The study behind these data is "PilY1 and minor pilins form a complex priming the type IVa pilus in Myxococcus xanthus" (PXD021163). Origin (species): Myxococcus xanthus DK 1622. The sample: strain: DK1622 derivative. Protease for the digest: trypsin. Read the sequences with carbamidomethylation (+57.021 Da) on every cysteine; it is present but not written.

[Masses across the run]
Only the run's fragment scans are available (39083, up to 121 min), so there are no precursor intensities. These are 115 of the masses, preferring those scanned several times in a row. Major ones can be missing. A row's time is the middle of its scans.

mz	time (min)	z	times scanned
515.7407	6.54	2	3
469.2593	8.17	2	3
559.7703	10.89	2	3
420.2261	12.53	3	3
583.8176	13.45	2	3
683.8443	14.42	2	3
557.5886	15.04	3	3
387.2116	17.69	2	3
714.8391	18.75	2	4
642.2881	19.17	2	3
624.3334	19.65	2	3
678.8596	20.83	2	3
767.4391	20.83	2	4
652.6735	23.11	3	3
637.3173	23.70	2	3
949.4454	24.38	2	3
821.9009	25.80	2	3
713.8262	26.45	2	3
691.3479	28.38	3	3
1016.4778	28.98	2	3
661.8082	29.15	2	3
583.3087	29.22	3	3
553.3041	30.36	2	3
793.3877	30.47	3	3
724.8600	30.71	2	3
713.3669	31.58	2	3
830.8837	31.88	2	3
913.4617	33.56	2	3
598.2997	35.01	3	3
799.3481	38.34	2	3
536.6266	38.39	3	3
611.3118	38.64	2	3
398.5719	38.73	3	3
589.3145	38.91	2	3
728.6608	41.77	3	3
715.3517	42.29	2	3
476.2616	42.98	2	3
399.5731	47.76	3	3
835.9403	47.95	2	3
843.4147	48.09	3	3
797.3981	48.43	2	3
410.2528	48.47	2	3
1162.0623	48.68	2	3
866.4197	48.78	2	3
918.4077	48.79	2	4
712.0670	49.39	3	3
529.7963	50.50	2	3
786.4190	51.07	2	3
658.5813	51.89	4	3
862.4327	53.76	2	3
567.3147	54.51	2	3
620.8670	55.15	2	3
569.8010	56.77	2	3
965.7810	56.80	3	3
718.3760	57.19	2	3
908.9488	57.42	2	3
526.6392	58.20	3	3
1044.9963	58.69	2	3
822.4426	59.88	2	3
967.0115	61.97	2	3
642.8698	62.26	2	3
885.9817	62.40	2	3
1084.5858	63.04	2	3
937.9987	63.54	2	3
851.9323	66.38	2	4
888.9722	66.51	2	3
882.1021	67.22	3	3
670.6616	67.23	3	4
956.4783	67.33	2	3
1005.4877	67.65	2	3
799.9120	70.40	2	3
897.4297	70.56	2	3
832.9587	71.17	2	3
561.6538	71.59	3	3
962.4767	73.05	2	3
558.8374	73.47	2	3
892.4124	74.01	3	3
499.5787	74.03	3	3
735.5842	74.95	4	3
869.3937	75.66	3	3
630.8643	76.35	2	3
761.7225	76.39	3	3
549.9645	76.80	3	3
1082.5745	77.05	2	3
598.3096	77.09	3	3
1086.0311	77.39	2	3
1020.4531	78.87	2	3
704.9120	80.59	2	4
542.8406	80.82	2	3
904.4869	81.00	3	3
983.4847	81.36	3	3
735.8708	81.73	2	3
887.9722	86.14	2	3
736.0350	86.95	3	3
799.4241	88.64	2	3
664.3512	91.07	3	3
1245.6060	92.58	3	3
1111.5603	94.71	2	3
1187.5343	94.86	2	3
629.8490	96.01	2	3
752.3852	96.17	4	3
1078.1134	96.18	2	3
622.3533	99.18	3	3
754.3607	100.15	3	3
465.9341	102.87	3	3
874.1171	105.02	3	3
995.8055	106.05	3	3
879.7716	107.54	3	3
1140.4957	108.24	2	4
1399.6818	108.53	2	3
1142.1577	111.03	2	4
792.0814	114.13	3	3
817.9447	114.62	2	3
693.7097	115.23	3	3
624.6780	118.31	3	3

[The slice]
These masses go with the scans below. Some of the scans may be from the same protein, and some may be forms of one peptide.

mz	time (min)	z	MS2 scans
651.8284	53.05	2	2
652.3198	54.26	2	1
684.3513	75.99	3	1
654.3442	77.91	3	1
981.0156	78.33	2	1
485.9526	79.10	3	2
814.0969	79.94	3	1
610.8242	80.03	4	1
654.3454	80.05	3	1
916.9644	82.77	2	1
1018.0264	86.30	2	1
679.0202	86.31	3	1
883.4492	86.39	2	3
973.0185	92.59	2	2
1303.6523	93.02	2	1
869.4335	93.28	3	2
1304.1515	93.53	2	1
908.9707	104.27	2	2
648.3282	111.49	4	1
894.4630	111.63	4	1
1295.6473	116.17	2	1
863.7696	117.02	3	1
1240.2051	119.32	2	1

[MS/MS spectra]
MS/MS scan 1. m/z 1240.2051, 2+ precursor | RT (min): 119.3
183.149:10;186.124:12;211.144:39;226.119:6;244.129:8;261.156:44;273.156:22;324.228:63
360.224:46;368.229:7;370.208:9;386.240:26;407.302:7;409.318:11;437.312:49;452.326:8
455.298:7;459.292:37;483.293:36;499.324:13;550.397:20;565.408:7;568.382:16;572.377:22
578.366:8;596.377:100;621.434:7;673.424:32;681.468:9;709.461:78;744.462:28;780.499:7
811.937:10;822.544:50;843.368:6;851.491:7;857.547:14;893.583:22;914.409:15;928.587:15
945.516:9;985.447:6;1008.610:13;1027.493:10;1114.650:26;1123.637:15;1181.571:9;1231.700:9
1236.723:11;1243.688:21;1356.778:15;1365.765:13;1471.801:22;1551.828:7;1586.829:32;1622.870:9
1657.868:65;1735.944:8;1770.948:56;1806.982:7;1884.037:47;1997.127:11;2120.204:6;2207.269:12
Peak labels: y2+ = 261.16, y3+ = 360.22, y4+ = 459.29, y5+ = 572.38, y6+ = 673.42, y7+ = 744.46, y8+ = 857.55, y9+ = 928.59, y11+ = 1114.65, y12+ = 1243.69, y13+ = 1356.78, y14+ = 1471.80, y15+ = 1586.83, y16+ = 1657.87, y17+ = 1770.95, y18+ = 1884.04, y19+ = 1997.13, y21+ = 2207.27, b3+ = 273.16, b4+ = 370.21, b5+ = 483.29, b6+ = 596.38, b7+ = 709.46, b8+ = 822.54, b9+ = 893.58, b10+ = 1008.61, b11+ = 1123.64, b12+ = 1236.72, b13+ = 1365.77, b15+ = 1551.83, b16+ = 1622.87, b16++ = 811.94, b17+ = 1735.94, b18+ = 1806.98, b21+ = 2120.20, y2-NH3+ = 244.13, b6-H2O+ = 578.37, b19-H2O++ = 945.52, a5+ = 455.30, a6+ = 568.38, a7+ = 681.47, prec-NH3++ = 1231.70, int PL-CO = 183.15, int GK = 186.12, int PL = 211.14, int PLI = 324.23, int PLII = 437.31, int KPLI = 452.33, int PLIII = 550.40, int PLIIIA = 621.43
Peptide: SGKPLIIIADDIEGEALATLVVNK
Certainty: secure
Lower-ranked matches: nothing close
Protein: Chaperonin GroEL 1 (groEL1, Q1D3Y5)

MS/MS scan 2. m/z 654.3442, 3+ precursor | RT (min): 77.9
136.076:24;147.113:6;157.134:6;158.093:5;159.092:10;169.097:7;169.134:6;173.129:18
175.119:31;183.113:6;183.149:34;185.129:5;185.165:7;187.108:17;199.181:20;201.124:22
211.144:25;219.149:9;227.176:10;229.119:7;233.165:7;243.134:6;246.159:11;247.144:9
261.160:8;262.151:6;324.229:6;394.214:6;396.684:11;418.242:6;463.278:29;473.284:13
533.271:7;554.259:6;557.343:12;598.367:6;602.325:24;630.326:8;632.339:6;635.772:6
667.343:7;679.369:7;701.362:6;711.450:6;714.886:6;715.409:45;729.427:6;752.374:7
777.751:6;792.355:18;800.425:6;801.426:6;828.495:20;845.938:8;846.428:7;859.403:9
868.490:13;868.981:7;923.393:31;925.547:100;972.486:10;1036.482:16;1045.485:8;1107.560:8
Peak labels: y1+ = 175.12, y2+ = 246.16, y4+ = 473.28, y5+ = 602.33, y6+ = 715.41, y7+ = 828.50, y8+ = 925.55, y8++ = 463.28, b7+ = 792.36, b7++ = 396.68, b8+ = 923.39, b9+ = 1036.48, y1-NH3+ = 158.09, b2-NH3+ = 211.14, b8-CH4SO+ = 859.40, b9-CH4SO+ = 972.49, int VS-H2O = 169.10, int VS = 187.11, int LL-CO = 199.18, int LL = 227.18, int LE = 243.13, int IPL = 324.23
Peptide: KVSSM[+15.9949]QDMIPLLEQVAR
Certainty: probable
Lower-ranked matches: nothing close
Protein: Chaperonin GroEL 1 (groEL1, Q1D3Y5)
Another precursor seems to contribute: FVFLVAPDGSVR (2+, m/z 653.86): b2+ = 247.14, b3+ = 394.21, y4+ = 418.24, y5+ = 533.27, y7+ = 701.36, y8+ = 800.43

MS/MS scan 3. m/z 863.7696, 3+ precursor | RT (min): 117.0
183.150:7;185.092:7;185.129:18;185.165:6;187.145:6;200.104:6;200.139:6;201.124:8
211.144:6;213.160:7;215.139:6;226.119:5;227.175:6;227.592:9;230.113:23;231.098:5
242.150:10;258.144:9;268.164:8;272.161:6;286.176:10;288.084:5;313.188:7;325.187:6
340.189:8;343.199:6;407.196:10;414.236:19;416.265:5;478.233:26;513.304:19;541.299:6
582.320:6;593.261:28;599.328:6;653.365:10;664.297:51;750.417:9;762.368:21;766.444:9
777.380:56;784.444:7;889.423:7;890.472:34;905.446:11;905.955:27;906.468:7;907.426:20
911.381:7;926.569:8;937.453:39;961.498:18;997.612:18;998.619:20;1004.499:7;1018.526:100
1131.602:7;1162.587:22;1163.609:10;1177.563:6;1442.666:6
Peak labels: y3+ = 407.20, y4+ = 478.23, y5+ = 593.26, y6+ = 664.30, y7+ = 777.38, y8+ = 890.47, y9+ = 961.50, y10+ = 1018.53, y11+ = 1131.60, b2+ = 185.13, b3+ = 286.18, b4+ = 414.24, b5+ = 513.30, y2-H2O+ = 258.14, b3-H2O+ = 268.16, b7-H2O+ = 653.37, b8-H2O+ = 766.44, int IT-CO = 187.15, int IS = 201.12, int IT = 215.14, int II = 227.18, int TQ = 230.11, int ET = 231.10, int IGA = 242.15, int GTI = 272.16, int ITQ-H2O = 325.19, int ITQ = 343.20
Peptide: AITQVGTISANGDETIGAIIADAMEK
Certainty: probable
Lower-ranked matches: nothing close
Protein: Chaperonin GroEL 1 (groEL1, Q1D3Y5)

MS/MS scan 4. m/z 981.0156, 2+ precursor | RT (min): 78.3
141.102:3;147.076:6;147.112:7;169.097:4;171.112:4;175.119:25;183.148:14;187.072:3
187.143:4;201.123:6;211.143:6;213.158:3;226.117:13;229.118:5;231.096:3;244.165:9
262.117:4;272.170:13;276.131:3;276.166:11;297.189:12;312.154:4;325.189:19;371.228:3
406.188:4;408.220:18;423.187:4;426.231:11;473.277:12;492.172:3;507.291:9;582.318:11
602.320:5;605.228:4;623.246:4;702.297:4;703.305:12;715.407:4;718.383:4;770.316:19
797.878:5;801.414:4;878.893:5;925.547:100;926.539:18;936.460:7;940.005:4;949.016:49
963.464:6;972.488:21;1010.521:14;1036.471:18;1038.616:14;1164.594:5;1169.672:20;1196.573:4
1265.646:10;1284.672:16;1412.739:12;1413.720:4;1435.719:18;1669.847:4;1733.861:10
Same neutral mass as scan 2, at another charge and at about the same time. The peaks in common include scan 2's b9+, y1+, y4+, y5+, y6+ and y8+.
Peak labels: y1+ = 175.12, y4+ = 473.28, y5+ = 602.32, y6+ = 715.41, y8+ = 925.55, y9+ = 1038.62, y10+ = 1169.67, y11+ = 1284.67, y12+ = 1412.74, y15+ = 1733.86, b9+ = 1036.47, y15-CH4SO+ = 1669.85, b2-NH3+ = 211.14, b3-H2O+ = 297.19, prec-NH3++ = 972.49
Peptide: KVSSM[+15.9949]QDMIPLLEQVAR
Certainty: secure
Lower-ranked matches: nothing close
Protein: Chaperonin GroEL 1 (groEL1, Q1D3Y5)

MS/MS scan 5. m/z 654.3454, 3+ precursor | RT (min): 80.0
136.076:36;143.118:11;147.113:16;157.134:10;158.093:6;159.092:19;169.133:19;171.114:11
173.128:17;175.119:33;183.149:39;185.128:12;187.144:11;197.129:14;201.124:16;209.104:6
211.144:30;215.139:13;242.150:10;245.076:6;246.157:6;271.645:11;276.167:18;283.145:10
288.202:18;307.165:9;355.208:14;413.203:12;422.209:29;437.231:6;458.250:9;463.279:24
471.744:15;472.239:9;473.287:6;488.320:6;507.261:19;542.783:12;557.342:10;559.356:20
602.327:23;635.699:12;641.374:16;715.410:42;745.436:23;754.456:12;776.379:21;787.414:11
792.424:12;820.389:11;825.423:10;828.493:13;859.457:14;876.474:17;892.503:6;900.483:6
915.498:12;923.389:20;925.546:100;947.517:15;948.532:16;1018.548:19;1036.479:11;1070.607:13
Same neutral mass as scan 4, in a different charge state, but 2 min later. A modification may sit on another residue here, which would move the fragments between the two sites. Recurring here: that scan's b9+, y1+, y4+, y5+, y6+ and y8+.
Peak labels: y1+ = 175.12, y2+ = 246.16, y4+ = 473.29, y5+ = 602.33, y6+ = 715.41, y7+ = 828.49, y8+ = 925.55, y8++ = 463.28, b8+ = 923.39, b9+ = 1036.48, y1-NH3+ = 158.09, b2-NH3+ = 211.14
Peptide: KVSSMQDM[+15.9949]IPLLEQVAR
Certainty: uncertain
Lower-ranked matches: KVSSM[+15.9949]QDMIPLLEQVAR [uncertain]
Same sequence; the site is what is uncertain.
Protein: Chaperonin GroEL 1 (groEL1, Q1D3Y5)

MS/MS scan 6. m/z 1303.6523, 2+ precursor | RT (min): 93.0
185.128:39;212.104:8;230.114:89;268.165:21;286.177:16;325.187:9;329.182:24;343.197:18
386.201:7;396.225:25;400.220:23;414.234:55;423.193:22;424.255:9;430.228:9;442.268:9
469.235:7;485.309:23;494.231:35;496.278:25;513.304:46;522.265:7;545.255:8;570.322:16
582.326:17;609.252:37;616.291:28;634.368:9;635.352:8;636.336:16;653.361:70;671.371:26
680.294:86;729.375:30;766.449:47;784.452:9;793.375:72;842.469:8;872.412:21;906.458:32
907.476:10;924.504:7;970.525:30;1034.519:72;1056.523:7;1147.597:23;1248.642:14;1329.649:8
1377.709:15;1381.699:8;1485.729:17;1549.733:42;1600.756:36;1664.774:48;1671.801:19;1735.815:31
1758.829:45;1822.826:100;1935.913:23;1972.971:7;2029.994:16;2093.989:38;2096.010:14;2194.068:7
Against scan 3, this peptide measures about 17.00 Da heavier. Shared peaks include that scan's b2+, b3+, b4+ and b5+.
Peak labels: y3+ = 423.19, y4+ = 494.23, y5+ = 609.25, y6+ = 680.29, y7+ = 793.38, y8+ = 906.46, y10+ = 1034.52, y11+ = 1147.60, y12+ = 1248.64, y13+ = 1377.71, y15+ = 1549.73, y16+ = 1664.77, y17+ = 1735.82, y18+ = 1822.83, y19+ = 1935.91, y21+ = 2093.99, b2+ = 185.13, b3+ = 286.18, b4+ = 414.23, b5+ = 513.30, b6+ = 570.32, b7+ = 671.37, b8+ = 784.45, y4-CH4SO+ = 430.23, y5-CH4SO+ = 545.26, y6-CH4SO+ = 616.29, y7-CH4SO+ = 729.38, y10-CH4SO+ = 970.53, y17-CH4SO+ = 1671.80, y18-CH4SO+ = 1758.83, y20-CH4SO+ = 1972.97, y21-CH4SO+ = 2029.99, b3-H2O+ = 268.17, b4-H2O+ = 396.23, b5-NH3+ = 496.28, b7-H2O+ = 653.36, b8-H2O+ = 766.45, b10-H2O+ = 924.50, b22-NH3+ = 2096.01, a5+ = 485.31, int TQ-H2O = 212.10, int TQ = 230.11, int ITQ-H2O = 325.19, int TQV = 329.18, int ITQ = 343.20, int TQVG = 386.20, int ITQV = 442.27
Peptide: AITQVGTISAN[+0.9840]GDETIGAIIADAM[+15.9949]EK
Certainty: secure
Lower-ranked matches: nothing close
Protein: Chaperonin GroEL 1 (groEL1, Q1D3Y5)

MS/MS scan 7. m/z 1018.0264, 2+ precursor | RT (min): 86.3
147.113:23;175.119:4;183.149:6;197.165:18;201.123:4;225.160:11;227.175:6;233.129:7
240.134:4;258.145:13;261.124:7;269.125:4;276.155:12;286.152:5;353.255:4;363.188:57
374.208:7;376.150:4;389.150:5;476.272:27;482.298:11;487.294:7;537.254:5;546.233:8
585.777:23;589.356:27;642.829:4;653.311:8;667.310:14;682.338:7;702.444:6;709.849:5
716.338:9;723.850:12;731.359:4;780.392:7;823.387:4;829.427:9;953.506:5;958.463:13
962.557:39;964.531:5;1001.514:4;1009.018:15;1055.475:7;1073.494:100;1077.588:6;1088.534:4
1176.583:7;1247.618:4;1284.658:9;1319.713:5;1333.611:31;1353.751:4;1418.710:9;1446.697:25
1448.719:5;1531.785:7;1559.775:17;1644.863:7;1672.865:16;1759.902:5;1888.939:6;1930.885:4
Peak labels: y1+ = 147.11, y2+ = 276.16, y3+ = 363.19, y4+ = 476.27, y5+ = 589.36, y6+ = 702.44, y8+ = 962.56, y9+ = 1077.59, y11+ = 1319.71, y16++ = 953.51, b2+ = 286.15, b4+ = 546.23, b6+ = 716.34, b7+ = 829.43, b8+ = 958.46, b9+ = 1073.49, b9++ = 537.25, b10++ = 585.78, b11+ = 1333.61, b11++ = 667.31, b12+ = 1446.70, b12++ = 723.85, b13+ = 1559.78, b13++ = 780.39, b14+ = 1672.87, b15+ = 1759.90, b16+ = 1888.94, y2-H2O+ = 258.15, b2-NH3+ = 269.13, b9-H2O+ = 1055.48, a13+ = 1531.79, a14+ = 1644.86, prec-H2O++ = 1009.02, int IS = 201.12, int IL = 227.18, int PY-CO = 233.13, int PY = 261.12, int PYI = 374.21, int DPY = 376.15, int PYIL = 487.29
Peptide: ERMEAVLEDPYILISEK
Certainty: secure
Lower-ranked matches: nothing close
Protein: Chaperonin GroEL 1 (groEL1, Q1D3Y5)

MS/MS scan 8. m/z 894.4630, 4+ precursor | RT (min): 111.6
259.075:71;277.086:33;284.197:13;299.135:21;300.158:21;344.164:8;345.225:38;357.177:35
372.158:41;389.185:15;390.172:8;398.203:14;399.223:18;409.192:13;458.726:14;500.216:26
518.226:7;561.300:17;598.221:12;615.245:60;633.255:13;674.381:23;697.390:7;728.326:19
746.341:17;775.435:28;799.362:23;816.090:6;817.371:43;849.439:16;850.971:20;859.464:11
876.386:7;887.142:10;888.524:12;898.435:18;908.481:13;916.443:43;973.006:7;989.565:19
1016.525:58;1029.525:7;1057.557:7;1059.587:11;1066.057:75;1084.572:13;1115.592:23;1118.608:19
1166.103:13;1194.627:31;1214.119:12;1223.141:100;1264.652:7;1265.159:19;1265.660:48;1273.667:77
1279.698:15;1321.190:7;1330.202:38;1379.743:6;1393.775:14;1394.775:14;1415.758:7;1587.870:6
Peak labels: y3+ = 345.23, y5+ = 561.30, y6+ = 674.38, y7+ = 775.44, y8+ = 888.52, y9+ = 989.57, y10+ = 1118.61, y11+ = 1265.66, y12+ = 1393.78, y12++ = 697.39, y14+ = 1587.87, y15++ = 850.97, y16++ = 908.48, y17++ = 973.01, y18++ = 1016.53, y19++ = 1066.06, y20++ = 1115.59, y21++ = 1166.10, y22++ = 1194.63, y23++ = 1223.14, y24++ = 1273.67, y24+++ = 849.44, y25++ = 1330.20, y25+++ = 887.14, y26++ = 1379.74, b2+ = 277.09, b3+ = 390.17, b4+ = 518.23, b5+ = 633.26, b6+ = 746.34, b7+ = 817.37, b8+ = 916.44, b9+ = 1029.53, y19-NH3++ = 1057.56, y23-H2O++ = 1214.12, y24-H2O++ = 1264.65, y24-NH3++ = 1265.16, y25-H2O++ = 1321.19, b2-H2O+ = 259.08, b3-H2O+ = 372.16, b4-H2O+ = 500.22, b5-H2O+ = 615.25, b6-H2O+ = 728.33, b7-H2O+ = 799.36, b8-H2O+ = 898.44, int IAV = 284.20, int DIA = 300.16, int LQD = 357.18, int M[+15.9949]LQ = 389.19, int DIAV = 399.22, y12+ M+1 = 1394.78
Peptide: EM[+15.9949]LQDIAVLTGGTVVSEDLGHKFETLTLTDLGR
Certainty: secure
Lower-ranked matches: nothing close
Protein: Chaperonin GroEL 1 (groEL1, Q1D3Y5)

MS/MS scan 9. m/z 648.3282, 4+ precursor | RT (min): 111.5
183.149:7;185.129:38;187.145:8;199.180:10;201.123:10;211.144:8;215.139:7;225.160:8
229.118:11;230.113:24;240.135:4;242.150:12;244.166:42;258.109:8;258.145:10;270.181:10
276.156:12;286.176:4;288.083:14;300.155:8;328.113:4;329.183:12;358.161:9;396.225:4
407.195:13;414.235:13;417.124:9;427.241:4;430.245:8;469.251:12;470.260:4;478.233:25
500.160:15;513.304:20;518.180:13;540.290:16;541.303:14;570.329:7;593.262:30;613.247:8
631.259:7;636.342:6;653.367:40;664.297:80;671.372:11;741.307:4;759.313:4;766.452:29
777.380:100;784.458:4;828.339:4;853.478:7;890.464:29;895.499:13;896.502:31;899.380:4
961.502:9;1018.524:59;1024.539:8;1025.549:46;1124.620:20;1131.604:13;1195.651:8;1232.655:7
Against scan 3, this peptide measures about 1.00 Da heavier. Shared peaks include that scan's y4+, y5+, y6+, y7+, y8+, y9+, y10+ and y11+.
Peak labels: y2+ = 276.16, y3+ = 407.20, y4+ = 478.23, y5+ = 593.26, y6+ = 664.30, y7+ = 777.38, y8+ = 890.46, y9+ = 961.50, y10+ = 1018.52, y11+ = 1131.60, y12+ = 1232.66, b2+ = 185.13, b3+ = 286.18, b4+ = 414.24, b5+ = 513.30, b6+ = 570.33, b7+ = 671.37, b8+ = 784.46, y2-H2O+ = 258.15, b4-H2O+ = 396.23, b7-H2O+ = 653.37, b8-H2O+ = 766.45, b9-H2O+ = 853.48, int IT-CO = 187.15, int IS = 201.12, int IT = 215.14, int TQ = 230.11, int IGA = 242.15, int ADA = 258.11, int N[+0.9840]GD = 288.08, int IAD = 300.16, int TQV = 329.18, int N[+0.9840]GDE = 417.12
Peptide: AITQVGTISAN[+0.9840]GDETIGAIIADAMEK
Certainty: probable
Lower-ranked matches: nothing close
Protein: Chaperonin GroEL 1 (groEL1, Q1D3Y5)

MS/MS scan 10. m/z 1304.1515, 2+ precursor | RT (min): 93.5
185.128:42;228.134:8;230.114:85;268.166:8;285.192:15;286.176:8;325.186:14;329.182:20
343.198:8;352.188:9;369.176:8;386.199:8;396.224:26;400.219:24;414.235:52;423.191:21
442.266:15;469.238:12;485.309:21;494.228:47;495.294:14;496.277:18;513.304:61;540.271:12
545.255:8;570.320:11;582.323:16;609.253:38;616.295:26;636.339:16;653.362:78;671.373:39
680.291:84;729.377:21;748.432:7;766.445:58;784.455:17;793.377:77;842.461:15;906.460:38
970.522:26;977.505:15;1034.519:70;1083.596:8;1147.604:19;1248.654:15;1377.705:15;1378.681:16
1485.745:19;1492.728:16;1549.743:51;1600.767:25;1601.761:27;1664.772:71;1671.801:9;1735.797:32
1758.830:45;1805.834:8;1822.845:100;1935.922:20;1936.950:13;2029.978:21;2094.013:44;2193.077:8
Peak labels: y3+ = 423.19, y4+ = 494.23, y5+ = 609.25, y6+ = 680.29, y7+ = 793.38, y8+ = 906.46, y9+ = 977.51, y10+ = 1034.52, y11+ = 1147.60, y12+ = 1248.65, y13+ = 1377.71, y14+ = 1492.73, y15+ = 1549.74, y16+ = 1664.77, y17+ = 1735.80, y18+ = 1822.85, y19+ = 1935.92, y21+ = 2094.01, y22+ = 2193.08, b2+ = 185.13, b3+ = 286.18, b4+ = 414.24, b5+ = 513.30, b6+ = 570.32, b7+ = 671.37, b8+ = 784.46, y5-CH4SO+ = 545.26, y6-CH4SO+ = 616.30, y7-CH4SO+ = 729.38, y8-CH4SO+ = 842.46, y10-CH4SO+ = 970.52, y15-CH4SO+ = 1485.75, y16-CH4SO+ = 1600.77, y17-CH4SO+ = 1671.80, y18-CH4SO+ = 1758.83, b3-H2O+ = 268.17, b4-H2O+ = 396.22, b5-H2O+ = 495.29, b5-NH3+ = 496.28, b7-H2O+ = 653.36, b8-H2O+ = 766.45, a5+ = 485.31, int QV = 228.13, int TQ = 230.11, int ITQ-H2O = 325.19, int TQV = 329.18, int ITQ = 343.20, int ITQV = 442.27, y16-CH4SO+ M+1 = 1601.76
Peptide: AITQVGTISAN[+0.9840]GDETIGAIIADAM[+15.9949]EK via the M+1 peak
Certainty: probable
Lower-ranked matches: nothing close
Protein: Chaperonin GroEL 1 (groEL1, Q1D3Y5)

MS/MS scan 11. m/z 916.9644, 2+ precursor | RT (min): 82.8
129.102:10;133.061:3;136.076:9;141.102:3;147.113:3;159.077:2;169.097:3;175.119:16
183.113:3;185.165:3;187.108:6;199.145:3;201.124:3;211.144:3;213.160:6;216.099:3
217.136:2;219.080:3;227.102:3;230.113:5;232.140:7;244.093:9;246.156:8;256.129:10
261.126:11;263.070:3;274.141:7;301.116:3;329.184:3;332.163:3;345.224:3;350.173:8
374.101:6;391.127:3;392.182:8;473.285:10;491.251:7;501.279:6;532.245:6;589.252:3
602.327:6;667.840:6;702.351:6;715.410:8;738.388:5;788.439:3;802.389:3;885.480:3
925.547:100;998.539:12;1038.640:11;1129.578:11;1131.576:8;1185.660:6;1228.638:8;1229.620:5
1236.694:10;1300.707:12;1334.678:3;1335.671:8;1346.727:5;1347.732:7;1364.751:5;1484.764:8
Against scan 2, the neutral mass is about 128.10 Da lighter. Recurring here: scan 2's y1+, y2+, y4+, y5+, y6+ and y8+.
Peak labels: y1+ = 175.12, y2+ = 246.16, y3+ = 345.22, y4+ = 473.29, y5+ = 602.33, y6+ = 715.41, y8+ = 925.55, y9+ = 1038.64, y10+ = 1185.66, y11+ = 1300.71, b2+ = 187.11, b3+ = 274.14, y11-CH4SO+ = 1236.69, y12-CH4SO+ = 1364.75, b2-H2O+ = 169.10, b3-H2O+ = 256.13, int IP = 211.14, int QD-CO = 216.10, int SM = 219.08, int QD = 244.09, int M[+15.9949]I = 261.13, int DM[+15.9949] = 263.07, int QDM[+15.9949] = 391.13
Peptide: VSSMQDM[+15.9949]IPLLEQVAR
Certainty: secure
Lower-ranked matches: nothing close
Protein: Chaperonin GroEL 1 (groEL1, Q1D3Y5)

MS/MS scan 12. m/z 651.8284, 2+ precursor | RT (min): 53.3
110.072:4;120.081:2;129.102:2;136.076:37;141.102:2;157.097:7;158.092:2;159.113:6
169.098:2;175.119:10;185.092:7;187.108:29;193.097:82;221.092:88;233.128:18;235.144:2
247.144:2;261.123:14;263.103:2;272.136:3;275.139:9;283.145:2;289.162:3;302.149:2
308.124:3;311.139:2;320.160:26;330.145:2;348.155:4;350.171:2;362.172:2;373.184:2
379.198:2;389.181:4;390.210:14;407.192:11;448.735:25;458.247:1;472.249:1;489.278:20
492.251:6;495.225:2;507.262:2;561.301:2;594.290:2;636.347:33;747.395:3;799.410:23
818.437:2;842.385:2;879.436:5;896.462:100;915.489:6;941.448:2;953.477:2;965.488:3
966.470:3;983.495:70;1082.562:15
Peak labels: y1+ = 175.12, y2+ = 289.16, y3+ = 390.21, y4+ = 489.28, y5+ = 636.35, y6+ = 799.41, y7+ = 896.46, y7++ = 448.74, y8+ = 983.50, y8++ = 492.25, y9+ = 1082.56, b2+ = 221.09, b3+ = 320.16, b4+ = 407.19, y1-NH3+ = 158.09, y2-NH3+ = 272.14, y3-NH3+ = 373.18, y4-NH3+ = 472.25, y7-NH3+ = 879.44, y8-H2O+ = 965.49, y8-NH3+ = 966.47, b3-H2O+ = 302.15, b4-H2O+ = 389.18, a2+ = 193.10, a4+ = 379.20, int SP-CO = 157.10, int VS-CO = 159.11, int VS-H2O = 169.10, int SP = 185.09, int VS = 187.11, int PY-CO = 233.13, int FV = 247.14, int PY = 261.12, int YF-CO = 283.15, int YF = 311.14, int SPY-H2O = 330.15, int SPY = 348.16, int YVS = 350.17, int SPYF = 495.23, int PYFV = 507.26, F immonium = 120.08, Y immonium = 136.08
Peptide: GYVSPYFVTNR
Certainty: secure
Lower-ranked matches: nothing close
Protein: Chaperonin GroEL 1 (groEL1, Q1D3Y5)

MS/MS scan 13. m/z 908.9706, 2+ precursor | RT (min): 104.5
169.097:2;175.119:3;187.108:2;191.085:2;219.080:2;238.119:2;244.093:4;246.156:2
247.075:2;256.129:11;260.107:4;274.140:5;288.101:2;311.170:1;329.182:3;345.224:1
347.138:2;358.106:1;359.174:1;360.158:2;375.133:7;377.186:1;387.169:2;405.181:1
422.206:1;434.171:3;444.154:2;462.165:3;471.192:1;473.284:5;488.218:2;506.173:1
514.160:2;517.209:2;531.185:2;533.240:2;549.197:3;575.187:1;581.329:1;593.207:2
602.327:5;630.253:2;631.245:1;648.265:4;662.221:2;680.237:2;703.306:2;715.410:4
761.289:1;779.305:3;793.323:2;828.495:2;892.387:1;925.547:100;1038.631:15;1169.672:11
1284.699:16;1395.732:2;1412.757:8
Relative to scan 11, this peptide measures about 15.99 Da lighter. Recurring here: that scan's y1+, y2+, y3+, y4+, y5+, y6+, y8+ and y9+. Shifted by that mass: that scan's y10+ to 1169.67, y11+ to 1284.70.
Peak labels: y1+ = 175.12, y2+ = 246.16, y3+ = 345.22, y4+ = 473.28, y5+ = 602.33, y6+ = 715.41, y7+ = 828.50, y8+ = 925.55, y9+ = 1038.63, y10+ = 1169.67, y11+ = 1284.70, y12+ = 1412.76, b2+ = 187.11, b3+ = 274.14, b4+ = 405.18, b5+ = 533.24, b6+ = 648.27, b7+ = 779.31, b8+ = 892.39, y12-NH3+ = 1395.73, b2-H2O+ = 169.10, b3-H2O+ = 256.13, b4-H2O+ = 387.17, b6-H2O+ = 630.25, b6-NH3+ = 631.25, b7-H2O+ = 761.29, a4+ = 377.19, int SM-CO = 191.09, int SM = 219.08, int QD = 244.09, int DM = 247.08, int MQ = 260.11, int SMQ = 347.14, int DMI = 360.16, int MQD = 375.13, int SSMQ = 434.17, int SMQD = 462.17, int QDMI = 488.22, int MQDM = 506.17, int PLLEQ = 581.33
Peptide: VSSMQDMIPLLEQVAR
Certainty: secure
Lower-ranked matches: nothing close
Protein: Chaperonin GroEL 1 (groEL1, Q1D3Y5)

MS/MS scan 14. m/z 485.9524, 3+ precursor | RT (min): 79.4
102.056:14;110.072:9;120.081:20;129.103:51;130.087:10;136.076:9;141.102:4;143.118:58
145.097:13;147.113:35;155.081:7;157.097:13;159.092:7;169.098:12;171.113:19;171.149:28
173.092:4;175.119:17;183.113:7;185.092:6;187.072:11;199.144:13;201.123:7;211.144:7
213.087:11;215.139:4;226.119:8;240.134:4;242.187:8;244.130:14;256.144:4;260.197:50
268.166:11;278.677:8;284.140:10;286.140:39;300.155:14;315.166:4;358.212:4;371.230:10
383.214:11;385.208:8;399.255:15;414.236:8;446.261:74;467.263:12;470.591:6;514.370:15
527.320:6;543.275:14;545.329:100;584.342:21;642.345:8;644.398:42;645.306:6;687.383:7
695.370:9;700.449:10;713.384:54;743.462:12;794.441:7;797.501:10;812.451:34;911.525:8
Peak labels: y1+ = 147.11, y2+ = 260.20, y4+ = 446.26, y5+ = 545.33, y6+ = 644.40, y7+ = 743.46, b2+ = 171.11, b3+ = 286.14, b4+ = 414.24, b6+ = 584.34, b7+ = 713.38, b8+ = 812.45, b9+ = 911.53, y1-H2O+ = 129.10, y1-NH3+ = 130.09, y2-H2O+ = 242.19, y3-H2O+ = 371.23, y5-H2O+ = 527.32, b5-H2O+ = 467.26, b7-H2O+ = 695.37, b8-H2O+ = 794.44, a2+ = 143.12, int VG = 157.10, int VV-CO = 171.15, int GE = 187.07, int VV = 199.14, int DK = 244.13, int AVE = 300.16, int DKA = 315.17, int VVGE = 385.21, E immonium = 102.06
Peptide: GIDKAVEVVVGELK
Certainty: secure
Lower-ranked matches: nothing close
Protein: Chaperonin GroEL 1 (groEL1, Q1D3Y5)

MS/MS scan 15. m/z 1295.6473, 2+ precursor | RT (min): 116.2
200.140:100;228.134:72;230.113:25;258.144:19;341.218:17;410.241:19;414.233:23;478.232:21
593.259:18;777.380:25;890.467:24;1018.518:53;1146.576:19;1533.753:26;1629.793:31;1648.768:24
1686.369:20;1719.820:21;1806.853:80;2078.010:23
Same neutral mass as scan 9, at another charge, but 5 min later. Recurring here: scan 9's b4+, y4+, y5+, y7+, y8+ and y10+.
Peak labels: y4+ = 478.23, y5+ = 593.26, y7+ = 777.38, y8+ = 890.47, y10+ = 1018.52, y15+ = 1533.75, y16+ = 1648.77, y17+ = 1719.82, y18+ = 1806.85, y21+ = 2078.01, b4+ = 414.23, b17+ = 1629.79, y2-H2O+ = 258.14, int QV-CO = 200.14, int QV = 228.13, int TQ = 230.11
Peptide: AITQVGTISAN[+0.9840]GDETIGAIIADAMEK
Certainty: probable
Lower-ranked matches: nothing close
Protein: Chaperonin GroEL 1 (groEL1, Q1D3Y5)

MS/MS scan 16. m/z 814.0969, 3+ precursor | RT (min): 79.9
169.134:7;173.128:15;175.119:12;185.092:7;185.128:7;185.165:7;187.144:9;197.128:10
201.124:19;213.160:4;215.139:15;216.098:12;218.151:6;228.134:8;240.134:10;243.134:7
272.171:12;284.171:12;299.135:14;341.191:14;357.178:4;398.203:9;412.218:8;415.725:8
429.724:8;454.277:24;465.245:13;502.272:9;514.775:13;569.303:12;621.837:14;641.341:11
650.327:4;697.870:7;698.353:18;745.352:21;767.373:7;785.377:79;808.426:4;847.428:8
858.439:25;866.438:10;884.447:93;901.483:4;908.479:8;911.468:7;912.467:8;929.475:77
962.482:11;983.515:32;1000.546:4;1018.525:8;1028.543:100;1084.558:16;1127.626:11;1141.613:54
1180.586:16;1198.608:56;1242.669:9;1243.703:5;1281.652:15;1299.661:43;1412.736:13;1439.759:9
Peak labels: y2+ = 284.17, y3+ = 341.19, y4+ = 454.28, y5+ = 569.30, y6+ = 698.35, y7+ = 785.38, y8+ = 884.45, y9+ = 983.52, y10+ = 1084.56, y12+ = 1198.61, y13+ = 1299.66, y13++ = 650.33, y14+ = 1412.74, b4+ = 502.27, b6+ = 745.35, b7+ = 858.44, b7++ = 429.72, b8+ = 929.48, b8++ = 465.25, b9+ = 1028.54, b9++ = 514.78, b10+ = 1141.61, b11+ = 1242.67, b11++ = 621.84, y7-H2O+ = 767.37, y8-H2O+ = 866.44, y12-H2O+ = 1180.59, y13-H2O+ = 1281.65, y14-H2O++ = 697.87, b2-H2O+ = 240.13, b8-H2O+ = 911.47, b12-H2O++ = 641.34, b14-H2O+ = 1439.76, a8+ = 901.48, a9+ = 1000.55, prec-NH3+++ = 808.43, int TV-CO = 173.13, int IA = 185.13, int VL-CO = 185.17, int LT-CO = 187.14, int LT-H2O = 197.13, int TV = 201.12, int VL = 213.16, int LT = 215.14, int TGG = 216.10, int LQD = 357.18, b8-H2O+ M+1 = 912.47
Peptide: KEMLQDIAVLTGGTVVSEDLGHK
Certainty: secure
Lower-ranked matches: nothing close
Protein: Chaperonin GroEL 1 (groEL1, Q1D3Y5)

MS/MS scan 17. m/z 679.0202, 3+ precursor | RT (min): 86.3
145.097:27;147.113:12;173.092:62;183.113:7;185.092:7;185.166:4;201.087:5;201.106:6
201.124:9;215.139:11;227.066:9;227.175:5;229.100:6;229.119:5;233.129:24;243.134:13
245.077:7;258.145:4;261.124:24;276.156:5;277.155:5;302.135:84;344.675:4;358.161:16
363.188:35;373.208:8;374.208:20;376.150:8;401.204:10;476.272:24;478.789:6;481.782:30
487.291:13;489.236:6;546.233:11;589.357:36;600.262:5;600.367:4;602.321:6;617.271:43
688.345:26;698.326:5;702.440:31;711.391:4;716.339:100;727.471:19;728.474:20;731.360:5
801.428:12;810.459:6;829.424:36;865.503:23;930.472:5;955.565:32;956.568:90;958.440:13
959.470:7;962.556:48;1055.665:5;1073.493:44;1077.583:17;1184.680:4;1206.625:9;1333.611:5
Same neutral mass as scan 7, at another charge and at about the same time. Shared peaks include that scan's y1+, y2+, y3+, y4+, y5+, y6+, y8+ and y9+.
Peak labels: y1+ = 147.11, y2+ = 276.16, y3+ = 363.19, y4+ = 476.27, y5+ = 589.36, y6+ = 702.44, y7+ = 865.50, y8+ = 962.56, y8++ = 481.78, y9+ = 1077.58, y10+ = 1206.63, b4+ = 546.23, b5+ = 617.27, b6+ = 716.34, b7+ = 829.42, b9+ = 1073.49, b11+ = 1333.61, y2-H2O+ = 258.15, y3-H2O++ = 173.09, b6-H2O+ = 698.33, a6+ = 688.35, a7+ = 801.43, int IS-H2O = 183.11, int EA = 201.09, int IS = 201.12, int LE-CO = 215.14, int ED-H2O = 227.07, int IL = 227.18, int PY-CO = 233.13, int LE = 243.13, int ED = 245.08, int PY = 261.12, int YI = 277.16, int LED = 358.16, int PYI = 374.21, int DPY = 376.15, int PYIL = 487.29, int DPYI = 489.24
Peptide: ERMEAVLEDPYILISEK
Certainty: secure
Lower-ranked matches: nothing close
Protein: Chaperonin GroEL 1 (groEL1, Q1D3Y5)

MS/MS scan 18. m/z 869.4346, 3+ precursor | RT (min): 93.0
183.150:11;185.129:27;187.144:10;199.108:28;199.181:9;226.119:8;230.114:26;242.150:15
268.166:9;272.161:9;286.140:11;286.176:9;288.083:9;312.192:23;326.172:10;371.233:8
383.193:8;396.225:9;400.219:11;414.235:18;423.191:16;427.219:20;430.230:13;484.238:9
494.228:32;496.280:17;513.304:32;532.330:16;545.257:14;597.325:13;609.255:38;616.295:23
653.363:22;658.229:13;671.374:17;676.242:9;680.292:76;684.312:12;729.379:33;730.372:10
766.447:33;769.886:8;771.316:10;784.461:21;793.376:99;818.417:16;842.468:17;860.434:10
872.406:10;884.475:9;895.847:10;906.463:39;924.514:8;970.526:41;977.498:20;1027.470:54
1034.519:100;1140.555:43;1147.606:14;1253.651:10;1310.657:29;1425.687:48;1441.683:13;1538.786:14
Same neutral mass as scan 6, at another charge and at about the same time. Recurring here: that scan's y3+, y4+, y5+, y6+, y7+, y8+, y10+ and y11+.
Peak labels: y3+ = 423.19, y4+ = 494.23, y5+ = 609.26, y6+ = 680.29, y7+ = 793.38, y8+ = 906.46, y9+ = 977.50, y10+ = 1034.52, y11+ = 1147.61, b2+ = 185.13, b3+ = 286.18, b4+ = 414.24, b5+ = 513.30, b7+ = 671.37, b8+ = 784.46, y4-CH4SO+ = 430.23, y5-CH4SO+ = 545.26, y6-CH4SO+ = 616.30, y7-CH4SO+ = 729.38, y8-CH4SO+ = 842.47, y10-CH4SO+ = 970.53, b3-H2O+ = 268.17, b4-H2O+ = 396.23, b5-NH3+ = 496.28, b7-H2O+ = 653.36, b8-H2O+ = 766.45, b10-H2O+ = 924.51, b15-H2O+ = 1441.68, int TQ = 230.11, int IGA = 242.15, int GTI = 272.16, int N[+0.9840]GD = 288.08
Peptide: AITQVGTISAN[+0.9840]GDETIGAIIADAM[+15.9949]EK
Certainty: probable
Lower-ranked matches: nothing close
Protein: Chaperonin GroEL 1 (groEL1, Q1D3Y5)

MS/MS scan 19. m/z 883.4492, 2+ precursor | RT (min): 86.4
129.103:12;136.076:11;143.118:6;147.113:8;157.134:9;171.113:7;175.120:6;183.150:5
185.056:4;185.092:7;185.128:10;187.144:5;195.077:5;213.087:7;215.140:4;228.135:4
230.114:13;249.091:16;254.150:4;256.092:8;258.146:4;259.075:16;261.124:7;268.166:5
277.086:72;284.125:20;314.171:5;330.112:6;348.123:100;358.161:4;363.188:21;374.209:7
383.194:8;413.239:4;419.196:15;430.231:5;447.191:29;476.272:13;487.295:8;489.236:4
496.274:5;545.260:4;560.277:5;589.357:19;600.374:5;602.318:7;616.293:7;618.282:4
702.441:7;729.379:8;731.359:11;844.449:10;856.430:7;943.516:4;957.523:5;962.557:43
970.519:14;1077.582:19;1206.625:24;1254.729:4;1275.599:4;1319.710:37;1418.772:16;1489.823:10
Relative to scan 7, this peptide measures about 269.15 Da lighter. Shared peaks include scan 7's y1+, y3+, y4+, y5+, y6+, y8+, y9+ and y11+. Moved by the same mass: scan 7's b4+ to 277.09 (b2+ here), b6+ to 447.19 (b4+ here), b7+ to 560.28 (b5+ here).
Peak labels: y1+ = 147.11, y3+ = 363.19, y4+ = 476.27, y5+ = 589.36, y6+ = 702.44, y8+ = 962.56, y9+ = 1077.58, y10+ = 1206.63, y11+ = 1319.71, y12+ = 1418.77, y13+ = 1489.82, b2+ = 277.09, b3+ = 348.12, b4+ = 447.19, b5+ = 560.28, y1-H2O+ = 129.10, y2-H2O+ = 258.15, b2-CH4SO+ = 213.09, b2-H2O+ = 259.08, b3-CH4SO+ = 284.13, b3-H2O+ = 330.11, b4-CH4SO+ = 383.19, b5-CH4SO+ = 496.27, a2+ = 249.09, a4+ = 419.20, int AV-CO = 143.12, int AV = 171.11, int PY = 261.12, int LED = 358.16, int PYI = 374.21, int EAVL = 413.24, int PYIL = 487.30, int DPYI = 489.24, int PYILI = 600.37, Y immonium = 136.08
Peptide: M[+15.9949]EAVLEDPYILISEK
Certainty: secure
Lower-ranked matches: nothing close
Protein: Chaperonin GroEL 1 (groEL1, Q1D3Y5)

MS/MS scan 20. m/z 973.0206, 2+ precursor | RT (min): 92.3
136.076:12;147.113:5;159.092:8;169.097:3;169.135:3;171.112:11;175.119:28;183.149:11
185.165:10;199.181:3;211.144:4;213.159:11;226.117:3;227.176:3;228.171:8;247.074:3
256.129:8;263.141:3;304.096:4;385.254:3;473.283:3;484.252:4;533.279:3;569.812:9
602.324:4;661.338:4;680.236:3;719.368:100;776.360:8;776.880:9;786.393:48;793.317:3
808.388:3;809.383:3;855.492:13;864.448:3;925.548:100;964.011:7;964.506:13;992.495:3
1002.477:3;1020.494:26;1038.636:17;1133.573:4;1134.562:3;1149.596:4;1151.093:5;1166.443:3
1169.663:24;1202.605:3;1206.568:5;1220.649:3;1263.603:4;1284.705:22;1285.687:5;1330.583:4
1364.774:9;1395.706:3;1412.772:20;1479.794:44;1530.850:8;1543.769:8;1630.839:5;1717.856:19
Against scan 2, the neutral mass is about 15.98 Da lighter. Recurring here: that scan's y1+, y4+, y5+ and y8+. Shifted by that mass: scan 2's b7+ to 776.36, b9+ to 1020.49.
Peak labels: y1+ = 175.12, y4+ = 473.28, y5+ = 602.32, y8+ = 925.55, y9+ = 1038.64, y10+ = 1169.66, y11+ = 1284.71, y12+ = 1412.77, y13+ = 1543.77, y14+ = 1630.84, y15+ = 1717.86, b2+ = 228.17, b5+ = 533.28, b6+ = 661.34, b7+ = 776.36, b9+ = 1020.49, y12-NH3+ = 1395.71, b2-NH3+ = 211.14, b9-H2O+ = 1002.48, a9+ = 992.50, prec-H2O++ = 964.01, prec-NH3++ = 964.51, int VA = 171.11, int LL-CO = 199.18, int LL = 227.18, int DM = 247.07
Peptide: KVSSMQDMIPLLEQVAR
Certainty: secure
Lower-ranked matches: nothing close
Protein: Chaperonin GroEL 1 (groEL1, Q1D3Y5)

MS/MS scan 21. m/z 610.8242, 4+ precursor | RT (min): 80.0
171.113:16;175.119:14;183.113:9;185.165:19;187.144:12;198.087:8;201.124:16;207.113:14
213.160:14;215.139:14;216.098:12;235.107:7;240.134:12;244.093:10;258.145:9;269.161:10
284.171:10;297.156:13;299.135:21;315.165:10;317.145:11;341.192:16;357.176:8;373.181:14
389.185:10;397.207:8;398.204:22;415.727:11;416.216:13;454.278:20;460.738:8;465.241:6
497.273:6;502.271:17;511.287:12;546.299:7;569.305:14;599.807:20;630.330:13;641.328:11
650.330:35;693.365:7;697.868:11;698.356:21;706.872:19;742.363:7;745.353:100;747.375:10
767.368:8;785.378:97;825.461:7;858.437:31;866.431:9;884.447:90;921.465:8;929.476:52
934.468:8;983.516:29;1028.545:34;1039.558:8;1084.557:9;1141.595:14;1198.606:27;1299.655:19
The same neutral mass as scan 16, in a different charge state and at about the same time. Shared peaks include scan 16's y5+, y7+, y8+, y9+, y10+, y12+, y13+ and y13++.
Peak labels: y2+ = 284.17, y3+ = 341.19, y4+ = 454.28, y5+ = 569.31, y7+ = 785.38, y8+ = 884.45, y9+ = 983.52, y10+ = 1084.56, y11+ = 1141.60, y12+ = 1198.61, y12++ = 599.81, y13+ = 1299.66, y13++ = 650.33, y14++ = 706.87, b2+ = 258.15, b3+ = 389.19, b4+ = 502.27, b5+ = 630.33, b6+ = 745.35, b6++ = 373.18, b7+ = 858.44, b8+ = 929.48, b8++ = 465.24, b9+ = 1028.55, y7-H2O+ = 767.37, y8-H2O+ = 866.43, y13-H2O++ = 641.33, y14-H2O++ = 697.87, b2-H2O+ = 240.13, int AV = 171.11, int TV-H2O = 183.11, int VL-CO = 185.17, int LT-CO = 187.14, int TGG-H2O = 198.09, int TV = 201.12, int VL = 213.16, int LT = 215.14, int TGG = 216.10, int QD = 244.09, int GGTV = 315.17, int TGGT = 317.15, int LQD = 357.18
Peptide: KEMLQDIAVLTGGTVVSEDLGHK
Certainty: secure
Lower-ranked matches: nothing close
Protein: Chaperonin GroEL 1 (groEL1, Q1D3Y5)

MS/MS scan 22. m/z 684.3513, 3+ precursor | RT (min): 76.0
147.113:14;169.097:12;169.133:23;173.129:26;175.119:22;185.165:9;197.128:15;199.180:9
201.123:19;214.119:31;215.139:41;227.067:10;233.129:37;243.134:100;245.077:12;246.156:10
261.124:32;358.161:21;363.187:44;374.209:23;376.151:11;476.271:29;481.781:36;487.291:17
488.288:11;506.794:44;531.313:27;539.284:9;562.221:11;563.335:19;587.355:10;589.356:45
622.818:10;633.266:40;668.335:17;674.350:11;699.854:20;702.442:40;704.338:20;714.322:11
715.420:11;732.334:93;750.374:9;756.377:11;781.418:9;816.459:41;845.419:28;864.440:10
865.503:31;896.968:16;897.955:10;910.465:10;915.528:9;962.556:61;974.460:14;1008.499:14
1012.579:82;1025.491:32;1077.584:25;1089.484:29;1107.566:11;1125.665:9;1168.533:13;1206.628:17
Relative to scan 17, the neutral mass is about 15.99 Da heavier. Recurring here: scan 17's y4+, y5+, y6+, y7+, y8+, y8++, y9+ and y10+. Shifted by that mass: that scan's b5+ to 633.27, b6+ to 732.33, b7+ to 845.42, b9+ to 1089.48.
Peak labels: y1+ = 147.11, y3+ = 363.19, y4+ = 476.27, y5+ = 589.36, y6+ = 702.44, y7+ = 865.50, y8+ = 962.56, y8++ = 481.78, y9+ = 1077.58, y10+ = 1206.63, b5+ = 633.27, b6+ = 732.33, b7+ = 845.42, b8+ = 974.46, b9+ = 1089.48, b6-CH4SO+ = 668.34, b6-H2O+ = 714.32, b6-NH3++ = 358.16, b7-CH4SO+ = 781.42, b8-CH4SO+ = 910.47, b9-CH4SO+ = 1025.49, b10-H2O+ = 1168.53, a6+ = 704.34, int PYI = 374.21, int DPY = 376.15, int PYIL = 487.29
Peptide: ERM[+15.9949]EAVLEDPYILISEK
Certainty: secure
Lower-ranked matches: nothing close
Protein: Chaperonin GroEL 1 (groEL1, Q1D3Y5)

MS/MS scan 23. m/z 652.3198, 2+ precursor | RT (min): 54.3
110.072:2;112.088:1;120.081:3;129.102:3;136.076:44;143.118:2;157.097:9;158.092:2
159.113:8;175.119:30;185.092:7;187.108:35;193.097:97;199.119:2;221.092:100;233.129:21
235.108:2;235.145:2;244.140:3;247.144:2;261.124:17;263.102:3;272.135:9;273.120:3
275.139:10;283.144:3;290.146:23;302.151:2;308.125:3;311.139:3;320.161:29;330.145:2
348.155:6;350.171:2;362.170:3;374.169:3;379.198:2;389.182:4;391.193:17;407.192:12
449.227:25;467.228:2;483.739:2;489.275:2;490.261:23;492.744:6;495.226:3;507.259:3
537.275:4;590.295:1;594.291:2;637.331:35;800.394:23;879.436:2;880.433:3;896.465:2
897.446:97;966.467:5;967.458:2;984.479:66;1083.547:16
Compared with scan 12, the neutral mass is about 0.98 Da heavier. Shared peaks include that scan's b2+, b3+, b4+ and y1+. Shifted by that mass: that scan's y2+ to 290.15, y3+ to 391.19, y4+ to 490.26, y5+ to 637.33, y6+ to 800.39.
Peak labels: y1+ = 175.12, y2+ = 290.15, y3+ = 391.19, y4+ = 490.26, y5+ = 637.33, y6+ = 800.39, y7+ = 897.45, y7++ = 449.23, y8+ = 984.48, y8++ = 492.74, y9+ = 1083.55, b2+ = 221.09, b3+ = 320.16, b4+ = 407.19, y1-NH3+ = 158.09, y2-H2O+ = 272.14, y2-NH3+ = 273.12, y3-NH3+ = 374.17, y7-H2O+ = 879.44, y8-H2O+ = 966.47, y8-NH3+ = 967.46, y8-H2O++ = 483.74, b3-H2O+ = 302.15, b4-H2O+ = 389.18, a2+ = 193.10, a4+ = 379.20, int SP-CO = 157.10, int VS-CO = 159.11, int SP = 185.09, int VS = 187.11, int PY-CO = 233.13, int FV = 247.14, int PY = 261.12, int YF-CO = 283.14, int YF = 311.14, int SPY-H2O = 330.15, int SPY = 348.16, int YVS = 350.17, int SPYF = 495.23, int PYFV = 507.26, R-NH3 immonium = 112.09, F immonium = 120.08, Y immonium = 136.08
Peptide: GYVSPYFVTN[+0.9840]R
Certainty: secure
Lower-ranked matches: nothing close
Protein: Chaperonin GroEL 1 (groEL1, Q1D3Y5)

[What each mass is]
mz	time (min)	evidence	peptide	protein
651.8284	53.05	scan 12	GYVSPYFVTNR	groEL1
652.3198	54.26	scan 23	GYVSPYFVTN[+0.9840]R	groEL1
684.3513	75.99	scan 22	ERM[+15.9949]EAVLEDPYILISEK	groEL1
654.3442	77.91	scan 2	KVSSM[+15.9949]QDMIPLLEQVAR	groEL1
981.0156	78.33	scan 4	KVSSM[+15.9949]QDMIPLLEQVAR	groEL1
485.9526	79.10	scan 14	GIDKAVEVVVGELK	groEL1
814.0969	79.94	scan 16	KEMLQDIAVLTGGTVVSEDLGHK	groEL1
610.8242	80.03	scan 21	KEMLQDIAVLTGGTVVSEDLGHK	groEL1
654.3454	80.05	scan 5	KVSSMQDM[+15.9949]IPLLEQVAR (site uncertain)	groEL1
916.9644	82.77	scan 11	VSSMQDM[+15.9949]IPLLEQVAR	groEL1
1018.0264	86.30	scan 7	ERMEAVLEDPYILISEK	groEL1
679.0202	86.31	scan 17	ERMEAVLEDPYILISEK	groEL1
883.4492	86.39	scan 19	M[+15.9949]EAVLEDPYILISEK	groEL1
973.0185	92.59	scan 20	KVSSMQDMIPLLEQVAR	groEL1
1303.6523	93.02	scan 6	AITQVGTISAN[+0.9840]GDETIGAIIADAM[+15.9949]EK	groEL1
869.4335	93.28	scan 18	AITQVGTISAN[+0.9840]GDETIGAIIADAM[+15.9949]EK	groEL1
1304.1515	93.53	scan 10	AITQVGTISAN[+0.9840]GDETIGAIIADAM[+15.9949]EK via the M+1 peak	groEL1
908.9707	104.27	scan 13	VSSMQDMIPLLEQVAR	groEL1
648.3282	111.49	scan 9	AITQVGTISAN[+0.9840]GDETIGAIIADAMEK	groEL1
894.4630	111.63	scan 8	EM[+15.9949]LQDIAVLTGGTVVSEDLGHKFETLTLTDLGR	groEL1
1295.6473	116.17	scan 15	AITQVGTISAN[+0.9840]GDETIGAIIADAMEK	groEL1
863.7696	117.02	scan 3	AITQVGTISANGDETIGAIIADAMEK	groEL1
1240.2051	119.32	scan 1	SGKPLIIIADDIEGEALATLVVNK	groEL1

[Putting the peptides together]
- Scans 1, 2, 3, 4, 5, 6, 7, 8, 9, 10, 11, 12, 13, 14, 15, 16, 17, 18, 19, 20, 21, 22 and 23: 10 peptides of Chaperonin GroEL 1 (groEL1, Q1D3Y5). These scans cover residues 119-132, 143-168, 198-266 and 286-319 of its 547 residues.